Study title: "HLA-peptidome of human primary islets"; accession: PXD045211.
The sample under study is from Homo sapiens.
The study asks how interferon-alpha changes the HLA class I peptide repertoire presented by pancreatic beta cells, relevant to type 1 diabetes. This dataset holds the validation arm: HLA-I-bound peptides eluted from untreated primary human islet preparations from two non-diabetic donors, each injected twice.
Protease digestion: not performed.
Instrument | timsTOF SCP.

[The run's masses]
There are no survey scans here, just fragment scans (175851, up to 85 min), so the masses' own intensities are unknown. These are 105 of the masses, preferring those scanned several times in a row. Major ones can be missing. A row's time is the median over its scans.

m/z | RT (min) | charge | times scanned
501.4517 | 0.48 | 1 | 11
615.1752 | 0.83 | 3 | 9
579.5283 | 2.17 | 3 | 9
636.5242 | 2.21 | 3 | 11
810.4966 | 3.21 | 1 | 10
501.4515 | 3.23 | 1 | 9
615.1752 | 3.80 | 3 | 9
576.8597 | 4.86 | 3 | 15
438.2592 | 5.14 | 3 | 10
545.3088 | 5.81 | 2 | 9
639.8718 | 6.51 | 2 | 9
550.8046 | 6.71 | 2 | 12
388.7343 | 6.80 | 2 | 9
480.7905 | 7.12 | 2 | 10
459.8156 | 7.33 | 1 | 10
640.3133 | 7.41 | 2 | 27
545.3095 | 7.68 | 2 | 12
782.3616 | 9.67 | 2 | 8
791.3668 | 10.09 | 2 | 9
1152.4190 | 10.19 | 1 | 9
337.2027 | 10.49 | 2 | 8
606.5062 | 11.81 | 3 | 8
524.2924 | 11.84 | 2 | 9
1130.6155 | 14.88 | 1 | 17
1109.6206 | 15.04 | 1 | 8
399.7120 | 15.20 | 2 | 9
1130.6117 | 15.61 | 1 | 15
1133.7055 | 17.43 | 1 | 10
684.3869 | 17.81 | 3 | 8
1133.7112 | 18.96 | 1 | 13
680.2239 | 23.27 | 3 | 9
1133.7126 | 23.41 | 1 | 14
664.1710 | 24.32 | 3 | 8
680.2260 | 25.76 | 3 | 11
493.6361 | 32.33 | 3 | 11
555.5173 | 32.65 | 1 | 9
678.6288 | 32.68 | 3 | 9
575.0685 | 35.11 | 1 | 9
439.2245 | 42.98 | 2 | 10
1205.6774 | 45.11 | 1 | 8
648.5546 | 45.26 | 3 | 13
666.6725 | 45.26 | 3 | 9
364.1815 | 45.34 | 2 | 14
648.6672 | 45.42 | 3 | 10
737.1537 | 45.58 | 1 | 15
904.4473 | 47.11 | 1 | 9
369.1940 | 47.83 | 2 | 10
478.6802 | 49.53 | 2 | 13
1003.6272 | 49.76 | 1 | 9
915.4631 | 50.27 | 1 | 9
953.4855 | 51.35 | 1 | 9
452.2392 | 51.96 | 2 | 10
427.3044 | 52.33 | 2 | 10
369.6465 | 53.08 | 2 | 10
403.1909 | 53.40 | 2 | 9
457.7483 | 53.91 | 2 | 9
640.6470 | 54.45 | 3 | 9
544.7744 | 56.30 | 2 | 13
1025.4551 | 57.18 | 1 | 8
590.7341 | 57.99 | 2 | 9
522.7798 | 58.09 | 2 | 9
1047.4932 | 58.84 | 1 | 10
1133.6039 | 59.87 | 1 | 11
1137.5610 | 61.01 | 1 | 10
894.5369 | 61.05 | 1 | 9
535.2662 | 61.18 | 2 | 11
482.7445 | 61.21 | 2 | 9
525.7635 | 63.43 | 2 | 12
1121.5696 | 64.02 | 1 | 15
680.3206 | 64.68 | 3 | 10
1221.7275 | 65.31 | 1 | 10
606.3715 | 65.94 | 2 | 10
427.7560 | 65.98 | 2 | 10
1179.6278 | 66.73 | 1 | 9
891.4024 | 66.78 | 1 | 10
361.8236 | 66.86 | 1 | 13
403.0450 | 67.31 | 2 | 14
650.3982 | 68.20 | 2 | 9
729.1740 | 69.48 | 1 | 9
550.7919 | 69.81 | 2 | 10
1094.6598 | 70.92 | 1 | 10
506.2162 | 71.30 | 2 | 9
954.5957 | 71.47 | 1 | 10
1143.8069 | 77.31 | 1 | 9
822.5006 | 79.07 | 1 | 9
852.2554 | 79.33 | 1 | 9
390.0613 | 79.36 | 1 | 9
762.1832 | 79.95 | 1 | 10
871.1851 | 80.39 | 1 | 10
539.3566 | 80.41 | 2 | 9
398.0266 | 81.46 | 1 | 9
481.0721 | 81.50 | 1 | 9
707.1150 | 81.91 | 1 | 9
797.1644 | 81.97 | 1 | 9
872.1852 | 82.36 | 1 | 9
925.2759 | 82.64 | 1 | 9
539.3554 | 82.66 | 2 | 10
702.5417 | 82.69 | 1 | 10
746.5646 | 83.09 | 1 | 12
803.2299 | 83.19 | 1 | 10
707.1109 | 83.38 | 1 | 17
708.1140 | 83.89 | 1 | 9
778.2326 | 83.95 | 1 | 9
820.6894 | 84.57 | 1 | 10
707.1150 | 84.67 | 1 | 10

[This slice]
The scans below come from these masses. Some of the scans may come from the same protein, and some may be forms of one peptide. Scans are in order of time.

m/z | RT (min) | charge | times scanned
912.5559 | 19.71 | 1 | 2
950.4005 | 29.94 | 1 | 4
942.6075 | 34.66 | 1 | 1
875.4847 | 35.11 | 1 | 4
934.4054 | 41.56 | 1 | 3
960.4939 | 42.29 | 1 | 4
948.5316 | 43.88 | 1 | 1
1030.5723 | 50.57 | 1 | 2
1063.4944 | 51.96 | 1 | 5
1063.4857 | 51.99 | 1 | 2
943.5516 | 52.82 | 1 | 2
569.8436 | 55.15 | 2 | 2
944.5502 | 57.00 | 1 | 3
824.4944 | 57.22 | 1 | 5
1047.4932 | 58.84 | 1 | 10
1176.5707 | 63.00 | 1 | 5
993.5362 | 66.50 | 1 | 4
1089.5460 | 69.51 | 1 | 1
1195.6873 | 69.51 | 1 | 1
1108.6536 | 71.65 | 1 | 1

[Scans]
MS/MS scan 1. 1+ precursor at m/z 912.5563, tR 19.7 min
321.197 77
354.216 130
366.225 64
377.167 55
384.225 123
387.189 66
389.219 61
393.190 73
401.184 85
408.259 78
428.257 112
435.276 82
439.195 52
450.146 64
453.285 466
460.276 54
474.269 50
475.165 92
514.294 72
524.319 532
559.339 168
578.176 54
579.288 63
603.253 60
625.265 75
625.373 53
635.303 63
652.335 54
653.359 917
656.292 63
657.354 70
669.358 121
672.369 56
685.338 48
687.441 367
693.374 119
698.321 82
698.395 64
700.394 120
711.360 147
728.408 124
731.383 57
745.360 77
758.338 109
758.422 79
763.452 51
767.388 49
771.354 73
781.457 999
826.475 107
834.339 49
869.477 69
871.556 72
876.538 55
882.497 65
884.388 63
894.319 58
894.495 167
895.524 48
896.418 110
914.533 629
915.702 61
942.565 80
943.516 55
Possible sequences:
* PQKVAEKL (prob. 99%)
Peak labels: y4 460.276 | y5 559.339 | y6 687.441 | b3 354.216 | b4 453.285 | b5 524.319 | b6 653.359 | b7 781.457 | b4-H2O 435.276 | b7-H2O 763.452 | a6 625.373 | precursor-NH3 895.524 | internal KVAE 428.257

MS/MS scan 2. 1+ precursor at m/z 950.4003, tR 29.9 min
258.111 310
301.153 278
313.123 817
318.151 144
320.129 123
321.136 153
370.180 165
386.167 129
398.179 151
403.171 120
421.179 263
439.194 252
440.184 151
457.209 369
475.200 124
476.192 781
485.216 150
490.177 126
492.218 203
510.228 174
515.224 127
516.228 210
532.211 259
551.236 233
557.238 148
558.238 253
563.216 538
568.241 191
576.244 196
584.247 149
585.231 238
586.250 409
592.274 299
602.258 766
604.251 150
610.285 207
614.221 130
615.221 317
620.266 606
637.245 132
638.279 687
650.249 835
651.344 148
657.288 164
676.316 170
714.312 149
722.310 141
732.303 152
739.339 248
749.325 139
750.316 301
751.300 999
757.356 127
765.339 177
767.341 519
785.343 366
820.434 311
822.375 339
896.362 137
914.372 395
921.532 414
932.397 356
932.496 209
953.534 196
Possible sequences:
* AQTSSYFM(+15.99) (prob. 99%)
Peak labels: y2 313.123 | y3 476.192 | y4 563.216 | y5 650.249 | y6 751.300 | b3 301.153 | b6 638.279 | b7 785.343 | y5-CH4SO 586.250 | b4-H2O 370.180 | b5-H2O 457.209 | b6-H2O 620.266 | b7-H2O 767.341 | a6 610.285 | a7 757.356 | precursor-H2O 932.397

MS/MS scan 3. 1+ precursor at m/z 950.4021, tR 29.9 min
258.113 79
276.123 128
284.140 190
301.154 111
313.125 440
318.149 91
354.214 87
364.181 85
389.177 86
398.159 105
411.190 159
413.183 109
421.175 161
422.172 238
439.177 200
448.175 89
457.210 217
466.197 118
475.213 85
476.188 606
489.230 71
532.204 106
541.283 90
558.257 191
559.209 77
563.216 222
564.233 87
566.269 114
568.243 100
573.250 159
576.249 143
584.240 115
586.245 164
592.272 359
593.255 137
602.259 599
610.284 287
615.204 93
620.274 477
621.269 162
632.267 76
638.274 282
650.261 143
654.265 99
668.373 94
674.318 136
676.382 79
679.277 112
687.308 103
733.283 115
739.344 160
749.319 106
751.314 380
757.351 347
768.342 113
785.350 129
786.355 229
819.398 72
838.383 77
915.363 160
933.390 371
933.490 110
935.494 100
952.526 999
Same precursor as scan 2 and at about the same time. Recurring here: scan 2's b3, b6, b7, y2, y3, y4, y5 and y6.
Possible sequences:
* AQTSSYFM(+15.99) (prob. 99%)
Peak labels: y2 313.125 | y3 476.188 | y4 563.216 | y5 650.261 | y6 751.314 | b3 301.154 | b5 475.213 | b6 638.274 | b7 785.350 | y5-H2O 632.267 | y6-CH4SO 687.308 | y6-H2O 733.283 | b5-H2O 457.210 | b6-H2O 620.274 | b6-NH3 621.269 | b7-NH3 768.342 | a6 610.284 | a7 757.351 | precursor-NH3 933.390 | internal TSS-H2O 258.113 | internal TSS 276.123

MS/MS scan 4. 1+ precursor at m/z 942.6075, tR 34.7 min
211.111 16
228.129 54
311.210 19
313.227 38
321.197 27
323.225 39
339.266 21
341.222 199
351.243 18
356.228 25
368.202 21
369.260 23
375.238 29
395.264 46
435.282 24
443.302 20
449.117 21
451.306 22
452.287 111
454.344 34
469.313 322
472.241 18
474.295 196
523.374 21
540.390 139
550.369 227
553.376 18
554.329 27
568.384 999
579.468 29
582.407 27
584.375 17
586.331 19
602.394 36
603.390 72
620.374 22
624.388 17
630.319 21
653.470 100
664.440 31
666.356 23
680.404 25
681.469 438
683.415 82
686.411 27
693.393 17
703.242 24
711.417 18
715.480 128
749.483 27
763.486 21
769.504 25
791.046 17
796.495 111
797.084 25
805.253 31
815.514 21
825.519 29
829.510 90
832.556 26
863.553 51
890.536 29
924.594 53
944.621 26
Possible sequences:
* LNLKVIDK (prob. 98%)
Peak labels: y3 375.238 | y4 474.295 | y5 602.394 | y6 715.480 | y7 829.510 | b2 228.129 | b3 341.222 | b4 469.313 | b5 568.384 | b6 681.469 | b7 796.495 | y5-H2O 584.375 | b4-H2O 451.306 | b4-NH3 452.287 | b5-H2O 550.369 | b6-NH3 664.440 | a3 313.227 | a5 540.390 | a6 653.470 | precursor-H2O 924.594 | internal NLK 356.228 | internal LKVI 454.344

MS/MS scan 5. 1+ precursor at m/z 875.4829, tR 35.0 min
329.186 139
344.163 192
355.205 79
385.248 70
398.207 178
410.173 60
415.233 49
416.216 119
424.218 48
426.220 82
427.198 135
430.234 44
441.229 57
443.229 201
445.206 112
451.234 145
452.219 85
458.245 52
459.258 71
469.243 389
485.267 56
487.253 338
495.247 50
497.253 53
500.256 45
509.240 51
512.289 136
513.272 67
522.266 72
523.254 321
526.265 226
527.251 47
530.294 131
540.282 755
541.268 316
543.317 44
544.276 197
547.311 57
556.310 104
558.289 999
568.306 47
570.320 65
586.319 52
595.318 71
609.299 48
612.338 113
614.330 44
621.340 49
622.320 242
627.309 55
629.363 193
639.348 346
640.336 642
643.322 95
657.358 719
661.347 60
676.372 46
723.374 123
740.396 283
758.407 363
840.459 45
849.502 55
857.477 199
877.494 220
Possible sequences:
* TLNSAAVTV (prob. 99%)
Peak labels: y6 547.311 | y7 661.347 | b3 329.186 | b4 416.216 | b5 487.253 | b6 558.289 | b7 657.358 | b8 758.407 | b4-H2O 398.207 | b5-H2O 469.243 | b6-H2O 540.282 | b6-NH3 541.268 | b7-H2O 639.348 | b7-NH3 640.336 | b8-H2O 740.396 | a5 459.258 | a6 530.294 | a7 629.363 | precursor-H2O 857.477 | internal NSAA 344.163

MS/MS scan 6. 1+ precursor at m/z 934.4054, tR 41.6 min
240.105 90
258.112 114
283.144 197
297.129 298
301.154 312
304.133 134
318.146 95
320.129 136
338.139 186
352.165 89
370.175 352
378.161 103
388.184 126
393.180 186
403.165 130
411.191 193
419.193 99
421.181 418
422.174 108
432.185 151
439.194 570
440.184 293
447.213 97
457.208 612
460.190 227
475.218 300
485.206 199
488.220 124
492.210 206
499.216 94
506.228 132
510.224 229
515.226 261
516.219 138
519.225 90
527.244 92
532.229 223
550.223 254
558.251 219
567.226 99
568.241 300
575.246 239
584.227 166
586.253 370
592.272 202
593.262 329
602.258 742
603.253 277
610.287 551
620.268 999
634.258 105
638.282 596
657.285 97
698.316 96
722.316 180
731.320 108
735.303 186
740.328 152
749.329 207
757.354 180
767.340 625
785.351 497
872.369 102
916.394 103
Against scan 2, the neutral mass is about 15.99 Da lighter. The peaks in common include scan 2's b3, b6 and b7. Moved by the same mass: that scan's y2 to 297.129, y3 to 460.190, y5 to 634.258, y6 to 735.303.
Possible sequences:
* AQTSSYFM (prob. 99%)
Peak labels: y2 297.129 | y3 460.190 | y5 634.258 | y6 735.303 | b3 301.154 | b4 388.184 | b5 475.218 | b6 638.282 | b7 785.351 | b4-H2O 370.175 | b5-H2O 457.208 | b6-H2O 620.268 | b7-H2O 767.340 | a6 610.287 | a7 757.354 | precursor-H2O 916.394 | internal SSY-H2O 320.129 | internal SSY 338.139 | internal SSYF 485.206

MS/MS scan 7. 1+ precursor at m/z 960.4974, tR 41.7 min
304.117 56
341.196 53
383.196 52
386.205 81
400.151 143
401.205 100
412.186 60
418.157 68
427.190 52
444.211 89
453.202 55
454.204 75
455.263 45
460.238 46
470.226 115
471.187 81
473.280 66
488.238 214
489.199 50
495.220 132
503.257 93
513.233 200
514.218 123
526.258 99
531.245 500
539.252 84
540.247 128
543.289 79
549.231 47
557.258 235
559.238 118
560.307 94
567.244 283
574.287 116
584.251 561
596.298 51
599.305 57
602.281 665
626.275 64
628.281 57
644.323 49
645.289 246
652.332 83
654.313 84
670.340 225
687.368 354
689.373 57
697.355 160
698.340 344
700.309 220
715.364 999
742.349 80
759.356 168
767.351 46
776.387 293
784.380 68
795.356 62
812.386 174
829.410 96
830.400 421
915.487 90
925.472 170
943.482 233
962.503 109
Possible sequences:
* AISESNINL (prob. 99%)
Peak labels: y5 560.307 | y7 776.387 | b4 401.205 | b5 488.238 | b6 602.281 | b7 715.364 | b8 829.410 | y4-H2O 455.263 | y7-NH3 759.356 | b4-H2O 383.196 | b5-H2O 470.226 | b7-H2O 697.355 | b7-NH3 698.340 | b8-NH3 812.386 | a5 460.238 | a6 574.287 | a7 687.368 | precursor-NH3 943.482 | internal SES 304.117 | internal SESN 418.157 | internal ESNI 444.211

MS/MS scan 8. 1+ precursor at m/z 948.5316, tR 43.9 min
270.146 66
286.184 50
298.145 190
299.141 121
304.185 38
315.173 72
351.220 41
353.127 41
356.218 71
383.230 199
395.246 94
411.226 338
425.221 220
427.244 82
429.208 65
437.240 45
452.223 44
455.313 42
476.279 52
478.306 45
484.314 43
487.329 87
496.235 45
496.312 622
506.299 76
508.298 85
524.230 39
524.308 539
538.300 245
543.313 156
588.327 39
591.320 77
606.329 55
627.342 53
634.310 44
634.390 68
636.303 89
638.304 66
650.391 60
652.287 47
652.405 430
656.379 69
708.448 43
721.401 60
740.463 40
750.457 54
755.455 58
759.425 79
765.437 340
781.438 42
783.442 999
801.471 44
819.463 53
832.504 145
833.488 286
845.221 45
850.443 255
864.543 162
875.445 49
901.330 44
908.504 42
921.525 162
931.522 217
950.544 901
Possible sequences:
* PAELLKMF (prob. 99%)
Peak labels: y3 425.221 | y4 538.300 | b3 298.145 | b4 411.226 | b5 524.308 | b6 652.405 | b7 783.442 | b5-H2O 506.299 | b6-H2O 634.390 | b7-H2O 765.437 | a3 270.146 | a4 383.230 | a5 496.312 | a7 755.455 | internal ELL 356.218 | internal ELLK 484.314

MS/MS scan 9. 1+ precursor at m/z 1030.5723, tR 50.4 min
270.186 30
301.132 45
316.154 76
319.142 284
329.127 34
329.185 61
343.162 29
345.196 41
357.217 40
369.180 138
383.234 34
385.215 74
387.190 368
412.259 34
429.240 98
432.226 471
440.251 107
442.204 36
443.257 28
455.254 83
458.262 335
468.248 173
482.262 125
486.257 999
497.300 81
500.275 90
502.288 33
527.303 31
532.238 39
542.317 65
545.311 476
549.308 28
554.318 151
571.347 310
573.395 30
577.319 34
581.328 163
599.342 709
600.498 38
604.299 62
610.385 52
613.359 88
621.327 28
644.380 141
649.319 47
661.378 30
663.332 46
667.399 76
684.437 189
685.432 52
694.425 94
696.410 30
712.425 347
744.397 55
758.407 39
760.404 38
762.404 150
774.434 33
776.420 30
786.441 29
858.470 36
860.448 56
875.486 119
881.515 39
Possible sequences:
* GLTDVILYH (prob. 99%)
Peak labels: y2 319.142 | y3 432.226 | y4 545.311 | y5 644.380 | y7 860.448 | b4 387.190 | b5 486.257 | b6 599.342 | b7 712.425 | b8 875.486 | y2-H2O 301.132 | y4-H2O 527.303 | b4-H2O 369.180 | b5-H2O 468.248 | b6-H2O 581.328 | b7-H2O 694.425 | a5 458.262 | a6 571.347 | a7 684.437 | internal TDV 316.154 | internal LTDV 429.240 | a7 isotope 685.432

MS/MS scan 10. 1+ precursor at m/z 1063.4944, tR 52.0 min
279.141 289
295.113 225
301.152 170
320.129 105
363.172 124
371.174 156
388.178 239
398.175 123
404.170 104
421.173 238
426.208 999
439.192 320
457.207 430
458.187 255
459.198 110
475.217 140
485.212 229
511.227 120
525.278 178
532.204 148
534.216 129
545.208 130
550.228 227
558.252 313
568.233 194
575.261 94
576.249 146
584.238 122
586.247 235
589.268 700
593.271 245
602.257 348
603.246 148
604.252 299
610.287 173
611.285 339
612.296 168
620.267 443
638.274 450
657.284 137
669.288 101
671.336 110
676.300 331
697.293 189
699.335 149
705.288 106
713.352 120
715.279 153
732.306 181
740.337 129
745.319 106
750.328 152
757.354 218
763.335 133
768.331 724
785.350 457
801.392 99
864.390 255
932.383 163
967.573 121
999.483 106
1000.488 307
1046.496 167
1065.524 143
Against scan 3, the neutral mass is about 113.09 Da heavier. Recurring here: scan 3's b3, b5, b6 and b7. Shifted by that mass: scan 3's y2 to 426.208 (y3 here), y3 to 589.268 (y4 here), y4 to 676.300 (y5 here), y5 to 763.335 (y6 here), y6 to 864.390 (y7 here).
Possible sequences:
* AQTSSYFM(+15.99)L (prob. 99%)
Peak labels: y2 279.141 | y3 426.208 | y4 589.268 | y5 676.300 | y6 763.335 | y7 864.390 | b3 301.152 | b4 388.178 | b5 475.217 | b6 638.274 | b7 785.350 | b8 932.383 | y4-CH4SO 525.278 | y5-CH4SO 612.296 | y6-CH4SO 699.335 | y6-H2O 745.319 | b5-H2O 457.207 | b5-NH3 458.187 | b6-H2O 620.267 | b7-NH3 768.331 | a6 610.287 | a7 757.354 | precursor-CH4SO 999.483 | internal FM(+15.99) 295.113 | internal SYF 398.175 | internal SSYF 485.212 | internal SYFM(+15.99) 545.208 | b5-NH3 isotope 459.198

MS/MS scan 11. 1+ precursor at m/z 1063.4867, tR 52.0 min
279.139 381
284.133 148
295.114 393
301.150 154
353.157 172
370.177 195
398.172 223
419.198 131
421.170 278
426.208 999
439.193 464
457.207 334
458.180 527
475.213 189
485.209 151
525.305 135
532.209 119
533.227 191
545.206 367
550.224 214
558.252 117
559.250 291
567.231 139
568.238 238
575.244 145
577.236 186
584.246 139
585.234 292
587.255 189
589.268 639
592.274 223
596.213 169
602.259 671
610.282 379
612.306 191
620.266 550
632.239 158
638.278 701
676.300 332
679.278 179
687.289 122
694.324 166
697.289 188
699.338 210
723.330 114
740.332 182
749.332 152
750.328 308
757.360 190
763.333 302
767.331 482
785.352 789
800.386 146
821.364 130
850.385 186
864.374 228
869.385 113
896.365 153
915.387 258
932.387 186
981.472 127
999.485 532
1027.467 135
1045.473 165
Same precursor as scan 10 and at about the same time. Recurring here: scan 10's b7, b8, y2, y3, y4, y5, y6 and y7.
Possible sequences:
* AQTSSYFM(+15.99)L (prob. 99%)
Peak labels: y2 279.139 | y3 426.208 | y4 589.268 | y5 676.300 | y6 763.333 | y7 864.374 | b3 301.150 | b5 475.213 | b6 638.278 | b7 785.352 | b8 932.387 | y5-CH4SO 612.306 | y6-CH4SO 699.338 | y7-CH4SO 800.386 | b4-H2O 370.177 | b5-H2O 457.207 | b5-NH3 458.180 | b6-H2O 620.266 | b7-H2O 767.331 | a6 610.282 | a7 757.360 | precursor-CH4SO 999.485 | precursor-H2O 1045.473 | internal FM(+15.99) 295.114 | internal SYF 398.172 | internal SSYF 485.209 | internal SYFM(+15.99) 545.206

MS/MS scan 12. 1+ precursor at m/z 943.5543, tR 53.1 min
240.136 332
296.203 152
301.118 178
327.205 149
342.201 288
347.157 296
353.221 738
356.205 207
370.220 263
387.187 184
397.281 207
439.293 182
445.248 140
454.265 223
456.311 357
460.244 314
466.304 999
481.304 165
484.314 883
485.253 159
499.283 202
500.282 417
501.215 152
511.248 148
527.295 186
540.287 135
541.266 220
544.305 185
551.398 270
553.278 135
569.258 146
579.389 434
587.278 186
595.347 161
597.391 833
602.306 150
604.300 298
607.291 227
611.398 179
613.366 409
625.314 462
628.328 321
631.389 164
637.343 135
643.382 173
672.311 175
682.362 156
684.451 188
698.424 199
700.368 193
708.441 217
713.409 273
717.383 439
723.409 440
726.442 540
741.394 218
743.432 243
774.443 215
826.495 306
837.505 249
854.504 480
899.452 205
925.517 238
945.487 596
Possible sequences:
* LLIGSLEQA (prob. 98%)
Peak labels: y3 347.157 | y4 460.244 | y6 604.300 | y7 717.383 | b4 397.281 | b5 484.314 | b6 597.391 | b7 726.442 | b8 854.504 | y6-NH3 587.278 | y7-NH3 700.368 | b5-H2O 466.304 | b6-H2O 579.389 | b7-H2O 708.441 | a8 826.495 | internal GSLE 387.187

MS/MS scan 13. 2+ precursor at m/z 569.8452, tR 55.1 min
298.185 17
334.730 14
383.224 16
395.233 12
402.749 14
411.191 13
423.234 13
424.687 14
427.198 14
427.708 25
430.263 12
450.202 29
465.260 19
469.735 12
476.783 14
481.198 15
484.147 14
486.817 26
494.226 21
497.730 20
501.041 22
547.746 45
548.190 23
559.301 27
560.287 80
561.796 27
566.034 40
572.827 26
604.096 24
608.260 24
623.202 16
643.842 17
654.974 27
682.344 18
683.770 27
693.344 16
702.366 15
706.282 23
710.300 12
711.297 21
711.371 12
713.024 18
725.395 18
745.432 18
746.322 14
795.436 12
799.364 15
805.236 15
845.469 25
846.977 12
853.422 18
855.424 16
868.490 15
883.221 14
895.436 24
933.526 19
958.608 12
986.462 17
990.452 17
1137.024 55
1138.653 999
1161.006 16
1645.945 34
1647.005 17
Possible sequences: not identified

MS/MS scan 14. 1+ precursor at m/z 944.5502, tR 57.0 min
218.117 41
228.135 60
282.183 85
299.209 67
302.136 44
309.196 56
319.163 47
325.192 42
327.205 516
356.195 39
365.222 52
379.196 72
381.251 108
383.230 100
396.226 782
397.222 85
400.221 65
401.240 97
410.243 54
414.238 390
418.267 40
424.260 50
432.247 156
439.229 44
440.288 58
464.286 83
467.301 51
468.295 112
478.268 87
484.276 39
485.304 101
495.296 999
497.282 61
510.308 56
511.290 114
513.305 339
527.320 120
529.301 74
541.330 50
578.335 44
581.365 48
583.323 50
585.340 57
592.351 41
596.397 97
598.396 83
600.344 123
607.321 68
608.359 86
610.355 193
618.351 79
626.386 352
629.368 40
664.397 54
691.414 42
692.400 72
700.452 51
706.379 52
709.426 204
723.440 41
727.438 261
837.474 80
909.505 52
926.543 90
Possible sequences:
* NLVSVLTQA (prob. 99%)
Peak labels: y2 218.117 | y3 319.163 | y4 432.247 | y6 618.351 | b2 228.135 | b3 327.205 | b4 414.238 | b5 513.305 | b6 626.386 | b7 727.438 | y6-H2O 600.344 | b4-H2O 396.226 | b5-H2O 495.296 | b7-H2O 709.426 | a3 299.209 | a5 485.304 | a6 598.396 | precursor-H2O 926.543 | internal SVLT 401.240

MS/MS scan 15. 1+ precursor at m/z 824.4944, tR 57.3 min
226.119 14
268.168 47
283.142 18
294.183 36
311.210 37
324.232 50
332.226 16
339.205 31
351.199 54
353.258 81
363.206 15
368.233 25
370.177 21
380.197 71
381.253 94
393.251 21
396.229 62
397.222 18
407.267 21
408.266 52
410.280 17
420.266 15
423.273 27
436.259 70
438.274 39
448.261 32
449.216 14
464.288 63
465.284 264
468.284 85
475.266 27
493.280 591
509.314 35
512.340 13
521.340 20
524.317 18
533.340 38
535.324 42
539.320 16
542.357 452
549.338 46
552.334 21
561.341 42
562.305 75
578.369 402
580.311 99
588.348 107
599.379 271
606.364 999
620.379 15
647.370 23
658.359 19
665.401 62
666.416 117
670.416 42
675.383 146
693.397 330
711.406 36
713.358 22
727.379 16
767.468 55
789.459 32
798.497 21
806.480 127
Possible sequences:
* GPAGPILSL (prob. 98%)
Peak labels: y5 542.357 | y6 599.379 | y7 670.416 | y8 767.468 | b3 226.119 | b4 283.142 | b5 380.197 | b6 493.280 | b7 606.364 | b8 693.397 | b6-H2O 475.266 | b7-H2O 588.348 | b8-H2O 675.383 | a6 465.284 | a7 578.369 | a8 665.401 | precursor-H2O 806.480 | internal GPI 268.168 | internal PIL 324.232 | internal AGPI 339.205 | internal GPIL 381.253 | internal PAGPI 436.259 | internal PAGPIL 549.338

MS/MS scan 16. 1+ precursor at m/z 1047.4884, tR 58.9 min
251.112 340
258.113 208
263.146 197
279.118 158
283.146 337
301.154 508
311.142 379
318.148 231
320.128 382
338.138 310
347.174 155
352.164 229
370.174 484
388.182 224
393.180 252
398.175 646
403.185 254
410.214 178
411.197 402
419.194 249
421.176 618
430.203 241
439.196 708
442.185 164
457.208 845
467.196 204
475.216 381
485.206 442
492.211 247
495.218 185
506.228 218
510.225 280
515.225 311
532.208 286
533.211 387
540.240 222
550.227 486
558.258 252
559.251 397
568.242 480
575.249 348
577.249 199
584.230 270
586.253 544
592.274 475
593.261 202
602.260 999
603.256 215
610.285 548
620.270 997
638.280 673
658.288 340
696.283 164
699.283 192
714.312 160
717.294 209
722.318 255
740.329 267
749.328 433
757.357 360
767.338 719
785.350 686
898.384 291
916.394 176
Against scan 11, the neutral mass is about 16.00 Da lighter. The peaks in common include scan 11's b3, b5, b6 and b7. Moved by the same mass: scan 11's b8 to 916.394, y2 to 263.146, y3 to 410.214.
Possible sequences:
* AQTSSYFML (prob. 99%)
Peak labels: y2 263.146 | y3 410.214 | b3 301.154 | b4 388.182 | b5 475.216 | b6 638.280 | b7 785.350 | b8 916.394 | b4-H2O 370.174 | b5-H2O 457.208 | b6-H2O 620.270 | b7-H2O 767.338 | b8-H2O 898.384 | a6 610.285 | a7 757.357 | internal SSY-H2O 320.128 | internal SSY 338.138 | internal SYF 398.175 | internal YFM 442.185 | internal SSYF 485.206

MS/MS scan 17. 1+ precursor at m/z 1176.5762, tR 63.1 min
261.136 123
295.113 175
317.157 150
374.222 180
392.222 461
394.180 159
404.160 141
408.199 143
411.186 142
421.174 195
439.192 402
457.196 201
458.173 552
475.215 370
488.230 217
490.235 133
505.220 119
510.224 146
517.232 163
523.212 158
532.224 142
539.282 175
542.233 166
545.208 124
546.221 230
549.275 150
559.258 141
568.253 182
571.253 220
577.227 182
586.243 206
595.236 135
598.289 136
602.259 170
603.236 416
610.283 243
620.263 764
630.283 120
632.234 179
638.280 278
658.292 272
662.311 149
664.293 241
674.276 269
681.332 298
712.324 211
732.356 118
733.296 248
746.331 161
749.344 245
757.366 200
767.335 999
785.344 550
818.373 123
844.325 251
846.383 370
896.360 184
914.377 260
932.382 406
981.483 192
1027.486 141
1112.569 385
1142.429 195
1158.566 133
Compared with scan 10, the neutral mass is about 113.08 Da heavier. Recurring here: that scan's b5, b6, b7 and b8. Moved by the same mass: that scan's y2 to 392.222 (y3 here).
Possible sequences:
* AQTSSYFM(+15.99)LI (prob. 90%)
Peak labels: y3 392.222 | b5 475.215 | b6 638.280 | b7 785.344 | b8 932.382 | b6-H2O 620.263 | b7-H2O 767.335 | b8-H2O 914.377 | a6 610.283 | precursor-CH4SO 1112.569 | internal FM(+15.99)L 408.199 | internal YFM(+15.99) 458.173 | internal SYFM(+15.99) 545.208 | internal YFM(+15.99)L 571.253

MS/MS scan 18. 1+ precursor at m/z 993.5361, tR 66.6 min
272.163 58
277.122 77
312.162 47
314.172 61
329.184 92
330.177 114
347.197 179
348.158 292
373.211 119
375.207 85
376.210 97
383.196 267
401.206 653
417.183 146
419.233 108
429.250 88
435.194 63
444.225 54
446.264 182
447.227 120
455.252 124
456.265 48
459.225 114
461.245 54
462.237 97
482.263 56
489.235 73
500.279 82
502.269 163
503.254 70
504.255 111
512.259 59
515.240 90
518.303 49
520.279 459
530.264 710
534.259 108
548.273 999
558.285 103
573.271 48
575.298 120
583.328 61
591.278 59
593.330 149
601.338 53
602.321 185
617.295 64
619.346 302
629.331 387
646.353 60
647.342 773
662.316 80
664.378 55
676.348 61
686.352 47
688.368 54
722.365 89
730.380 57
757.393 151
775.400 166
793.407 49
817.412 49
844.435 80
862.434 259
Possible sequences:
* SLAEFVQSL (prob. 99%)
Peak labels: y3 347.197 | y4 446.264 | y5 593.330 | y6 722.365 | y7 793.407 | b3 272.163 | b4 401.206 | b5 548.273 | b6 647.342 | b7 775.400 | b8 862.434 | y3-H2O 329.184 | b4-H2O 383.196 | b5-H2O 530.264 | b6-H2O 629.331 | b7-H2O 757.393 | b8-H2O 844.435 | a4 373.211 | a5 520.279 | a6 619.346 | internal EF 277.122 | internal LAE 314.172 | internal AEF 348.158 | internal FVQ 375.207 | internal AEFV 447.227 | internal LAEF 461.245 | internal FVQS 462.237

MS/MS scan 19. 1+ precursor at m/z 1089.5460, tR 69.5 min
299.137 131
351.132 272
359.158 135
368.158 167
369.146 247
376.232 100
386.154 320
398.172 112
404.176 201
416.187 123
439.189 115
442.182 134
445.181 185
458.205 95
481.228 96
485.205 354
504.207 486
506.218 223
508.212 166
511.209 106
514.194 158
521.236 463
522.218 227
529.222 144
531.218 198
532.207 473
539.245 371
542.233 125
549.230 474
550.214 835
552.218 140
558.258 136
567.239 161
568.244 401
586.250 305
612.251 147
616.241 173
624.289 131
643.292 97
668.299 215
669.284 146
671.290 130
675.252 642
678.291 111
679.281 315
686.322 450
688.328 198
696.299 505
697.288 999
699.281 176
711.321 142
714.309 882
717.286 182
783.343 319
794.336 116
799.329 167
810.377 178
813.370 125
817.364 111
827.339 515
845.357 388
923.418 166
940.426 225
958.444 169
Possible sequences:
* QTSSYFMLI (prob. 99%)
Peak labels: y3 376.232 | b4 404.176 | b5 567.239 | b6 714.309 | b7 845.357 | b8 958.444 | b4-H2O 386.154 | b5-H2O 549.230 | b5-NH3 550.214 | b6-H2O 696.299 | b6-NH3 697.288 | b7-H2O 827.339 | b8-H2O 940.426 | a5 539.245 | a6 686.322 | a7 817.364 | internal SYF 398.172 | internal TSSY 439.189 | internal YFM 442.182 | internal SSYF 485.205 | internal SYFM 529.222

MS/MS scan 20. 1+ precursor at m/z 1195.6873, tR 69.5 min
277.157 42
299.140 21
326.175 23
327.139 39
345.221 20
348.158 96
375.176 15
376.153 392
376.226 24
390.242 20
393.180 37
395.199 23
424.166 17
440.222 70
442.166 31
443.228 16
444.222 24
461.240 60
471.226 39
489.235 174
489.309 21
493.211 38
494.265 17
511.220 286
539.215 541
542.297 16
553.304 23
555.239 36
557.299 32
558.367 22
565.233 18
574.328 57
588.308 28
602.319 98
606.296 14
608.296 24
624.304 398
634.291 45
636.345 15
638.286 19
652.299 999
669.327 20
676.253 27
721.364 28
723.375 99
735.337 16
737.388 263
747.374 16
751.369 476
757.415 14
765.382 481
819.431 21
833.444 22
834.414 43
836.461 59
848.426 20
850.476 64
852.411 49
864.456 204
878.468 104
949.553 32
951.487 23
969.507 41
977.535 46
Possible sequences:
* LLPDYYLVTV (prob. 90%)
Peak labels: y6 757.415 | b5 602.319 | b6 765.382 | b7 878.468 | b8 977.535 | y8-H2O 951.487 | b6-H2O 747.374 | a5 574.328 | a6 737.388 | a7 850.476 | a8 949.553

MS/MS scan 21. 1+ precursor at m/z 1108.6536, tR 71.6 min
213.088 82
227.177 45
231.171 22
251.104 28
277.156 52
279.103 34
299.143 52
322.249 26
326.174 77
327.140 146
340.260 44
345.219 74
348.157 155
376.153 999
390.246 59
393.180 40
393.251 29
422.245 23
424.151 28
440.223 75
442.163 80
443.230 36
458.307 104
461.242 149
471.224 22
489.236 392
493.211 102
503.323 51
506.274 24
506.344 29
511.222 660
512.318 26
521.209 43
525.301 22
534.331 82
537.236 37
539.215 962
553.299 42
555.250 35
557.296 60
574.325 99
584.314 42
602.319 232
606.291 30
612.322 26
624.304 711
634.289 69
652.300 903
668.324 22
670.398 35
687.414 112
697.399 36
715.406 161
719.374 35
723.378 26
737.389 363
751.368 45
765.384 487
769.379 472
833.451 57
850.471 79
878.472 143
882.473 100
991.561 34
Possible sequences:
* LLLPDYYLV (prob. 90%)
Peak labels: y2 231.171 | y4 557.296 | y6 769.379 | y7 882.473 | b2 227.177 | b3 340.260 | b6 715.406 | b7 878.472 | b8 991.561 | y6-H2O 751.368 | b5-H2O 534.331 | b6-H2O 697.399 | a6 687.414 | a7 850.471

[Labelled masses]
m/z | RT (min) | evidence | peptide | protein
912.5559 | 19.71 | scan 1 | PQKVAEKL | SYNCRIP
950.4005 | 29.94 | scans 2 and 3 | AQTSSYFM(+15.99) | REG1A
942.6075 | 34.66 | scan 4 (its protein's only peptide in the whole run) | LNLKVIDK | CBX6 (rests on one peptide)
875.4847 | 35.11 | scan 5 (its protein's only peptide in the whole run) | TLNSAAVTV | NRBP1 (rests on one peptide)
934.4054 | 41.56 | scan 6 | AQTSSYFM | REG1A
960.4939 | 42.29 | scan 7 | AISESNINL | TKT
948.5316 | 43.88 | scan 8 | PAELLKMF | TKT
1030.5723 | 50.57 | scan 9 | GLTDVILYH | SYNCRIP
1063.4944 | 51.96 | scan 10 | AQTSSYFM(+15.99)L | REG1A
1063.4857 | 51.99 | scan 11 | AQTSSYFM(+15.99)L | REG1A
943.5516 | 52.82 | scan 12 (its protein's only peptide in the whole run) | LLIGSLEQA | MIEF2 (rests on one peptide)
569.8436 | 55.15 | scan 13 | unknown | -
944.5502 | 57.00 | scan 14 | NLVSVLTQA | REG1A (or a close relative)
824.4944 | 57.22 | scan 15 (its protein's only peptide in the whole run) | GPAGPILSL | NIFK (rests on one peptide)
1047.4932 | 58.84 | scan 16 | AQTSSYFML | REG1A
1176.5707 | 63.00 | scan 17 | AQTSSYFM(+15.99)LI | REG1A
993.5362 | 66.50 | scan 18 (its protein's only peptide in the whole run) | SLAEFVQSL | USP7 (rests on one peptide)
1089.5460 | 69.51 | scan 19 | QTSSYFMLI | REG1A
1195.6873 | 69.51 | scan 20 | LLPDYYLVTV | SND1
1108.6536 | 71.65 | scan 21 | LLLPDYYLV | SND1

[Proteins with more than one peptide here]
- Scans 1 and 9: 2 peptides of Heterogeneous nuclear ribonucleoprotein Q (SYNCRIP, O60506). These scans cover residues 36-43 and 269-277 of its 623 residues.
- Scans 2, 3, 6, 10, 11, 14, 16, 17 and 19: 5 peptides of Lithostathine-1-alpha (REG1A, P05451). These scans cover residues 2-11 and 71-79 of its 166 residues. 1 of the peptides could also come from a close relative.
- Scans 7 and 8: 2 peptides of Transketolase (TKT, P29401). These scans cover residues 404-412 and 598-605 of its 623 residues.
- Scans 20 and 21: 2 peptides of Staphylococcal nuclease domain-containing protein 1 (SND1, Q7KZF4). These scans cover residues 211-221 of its 910 residues.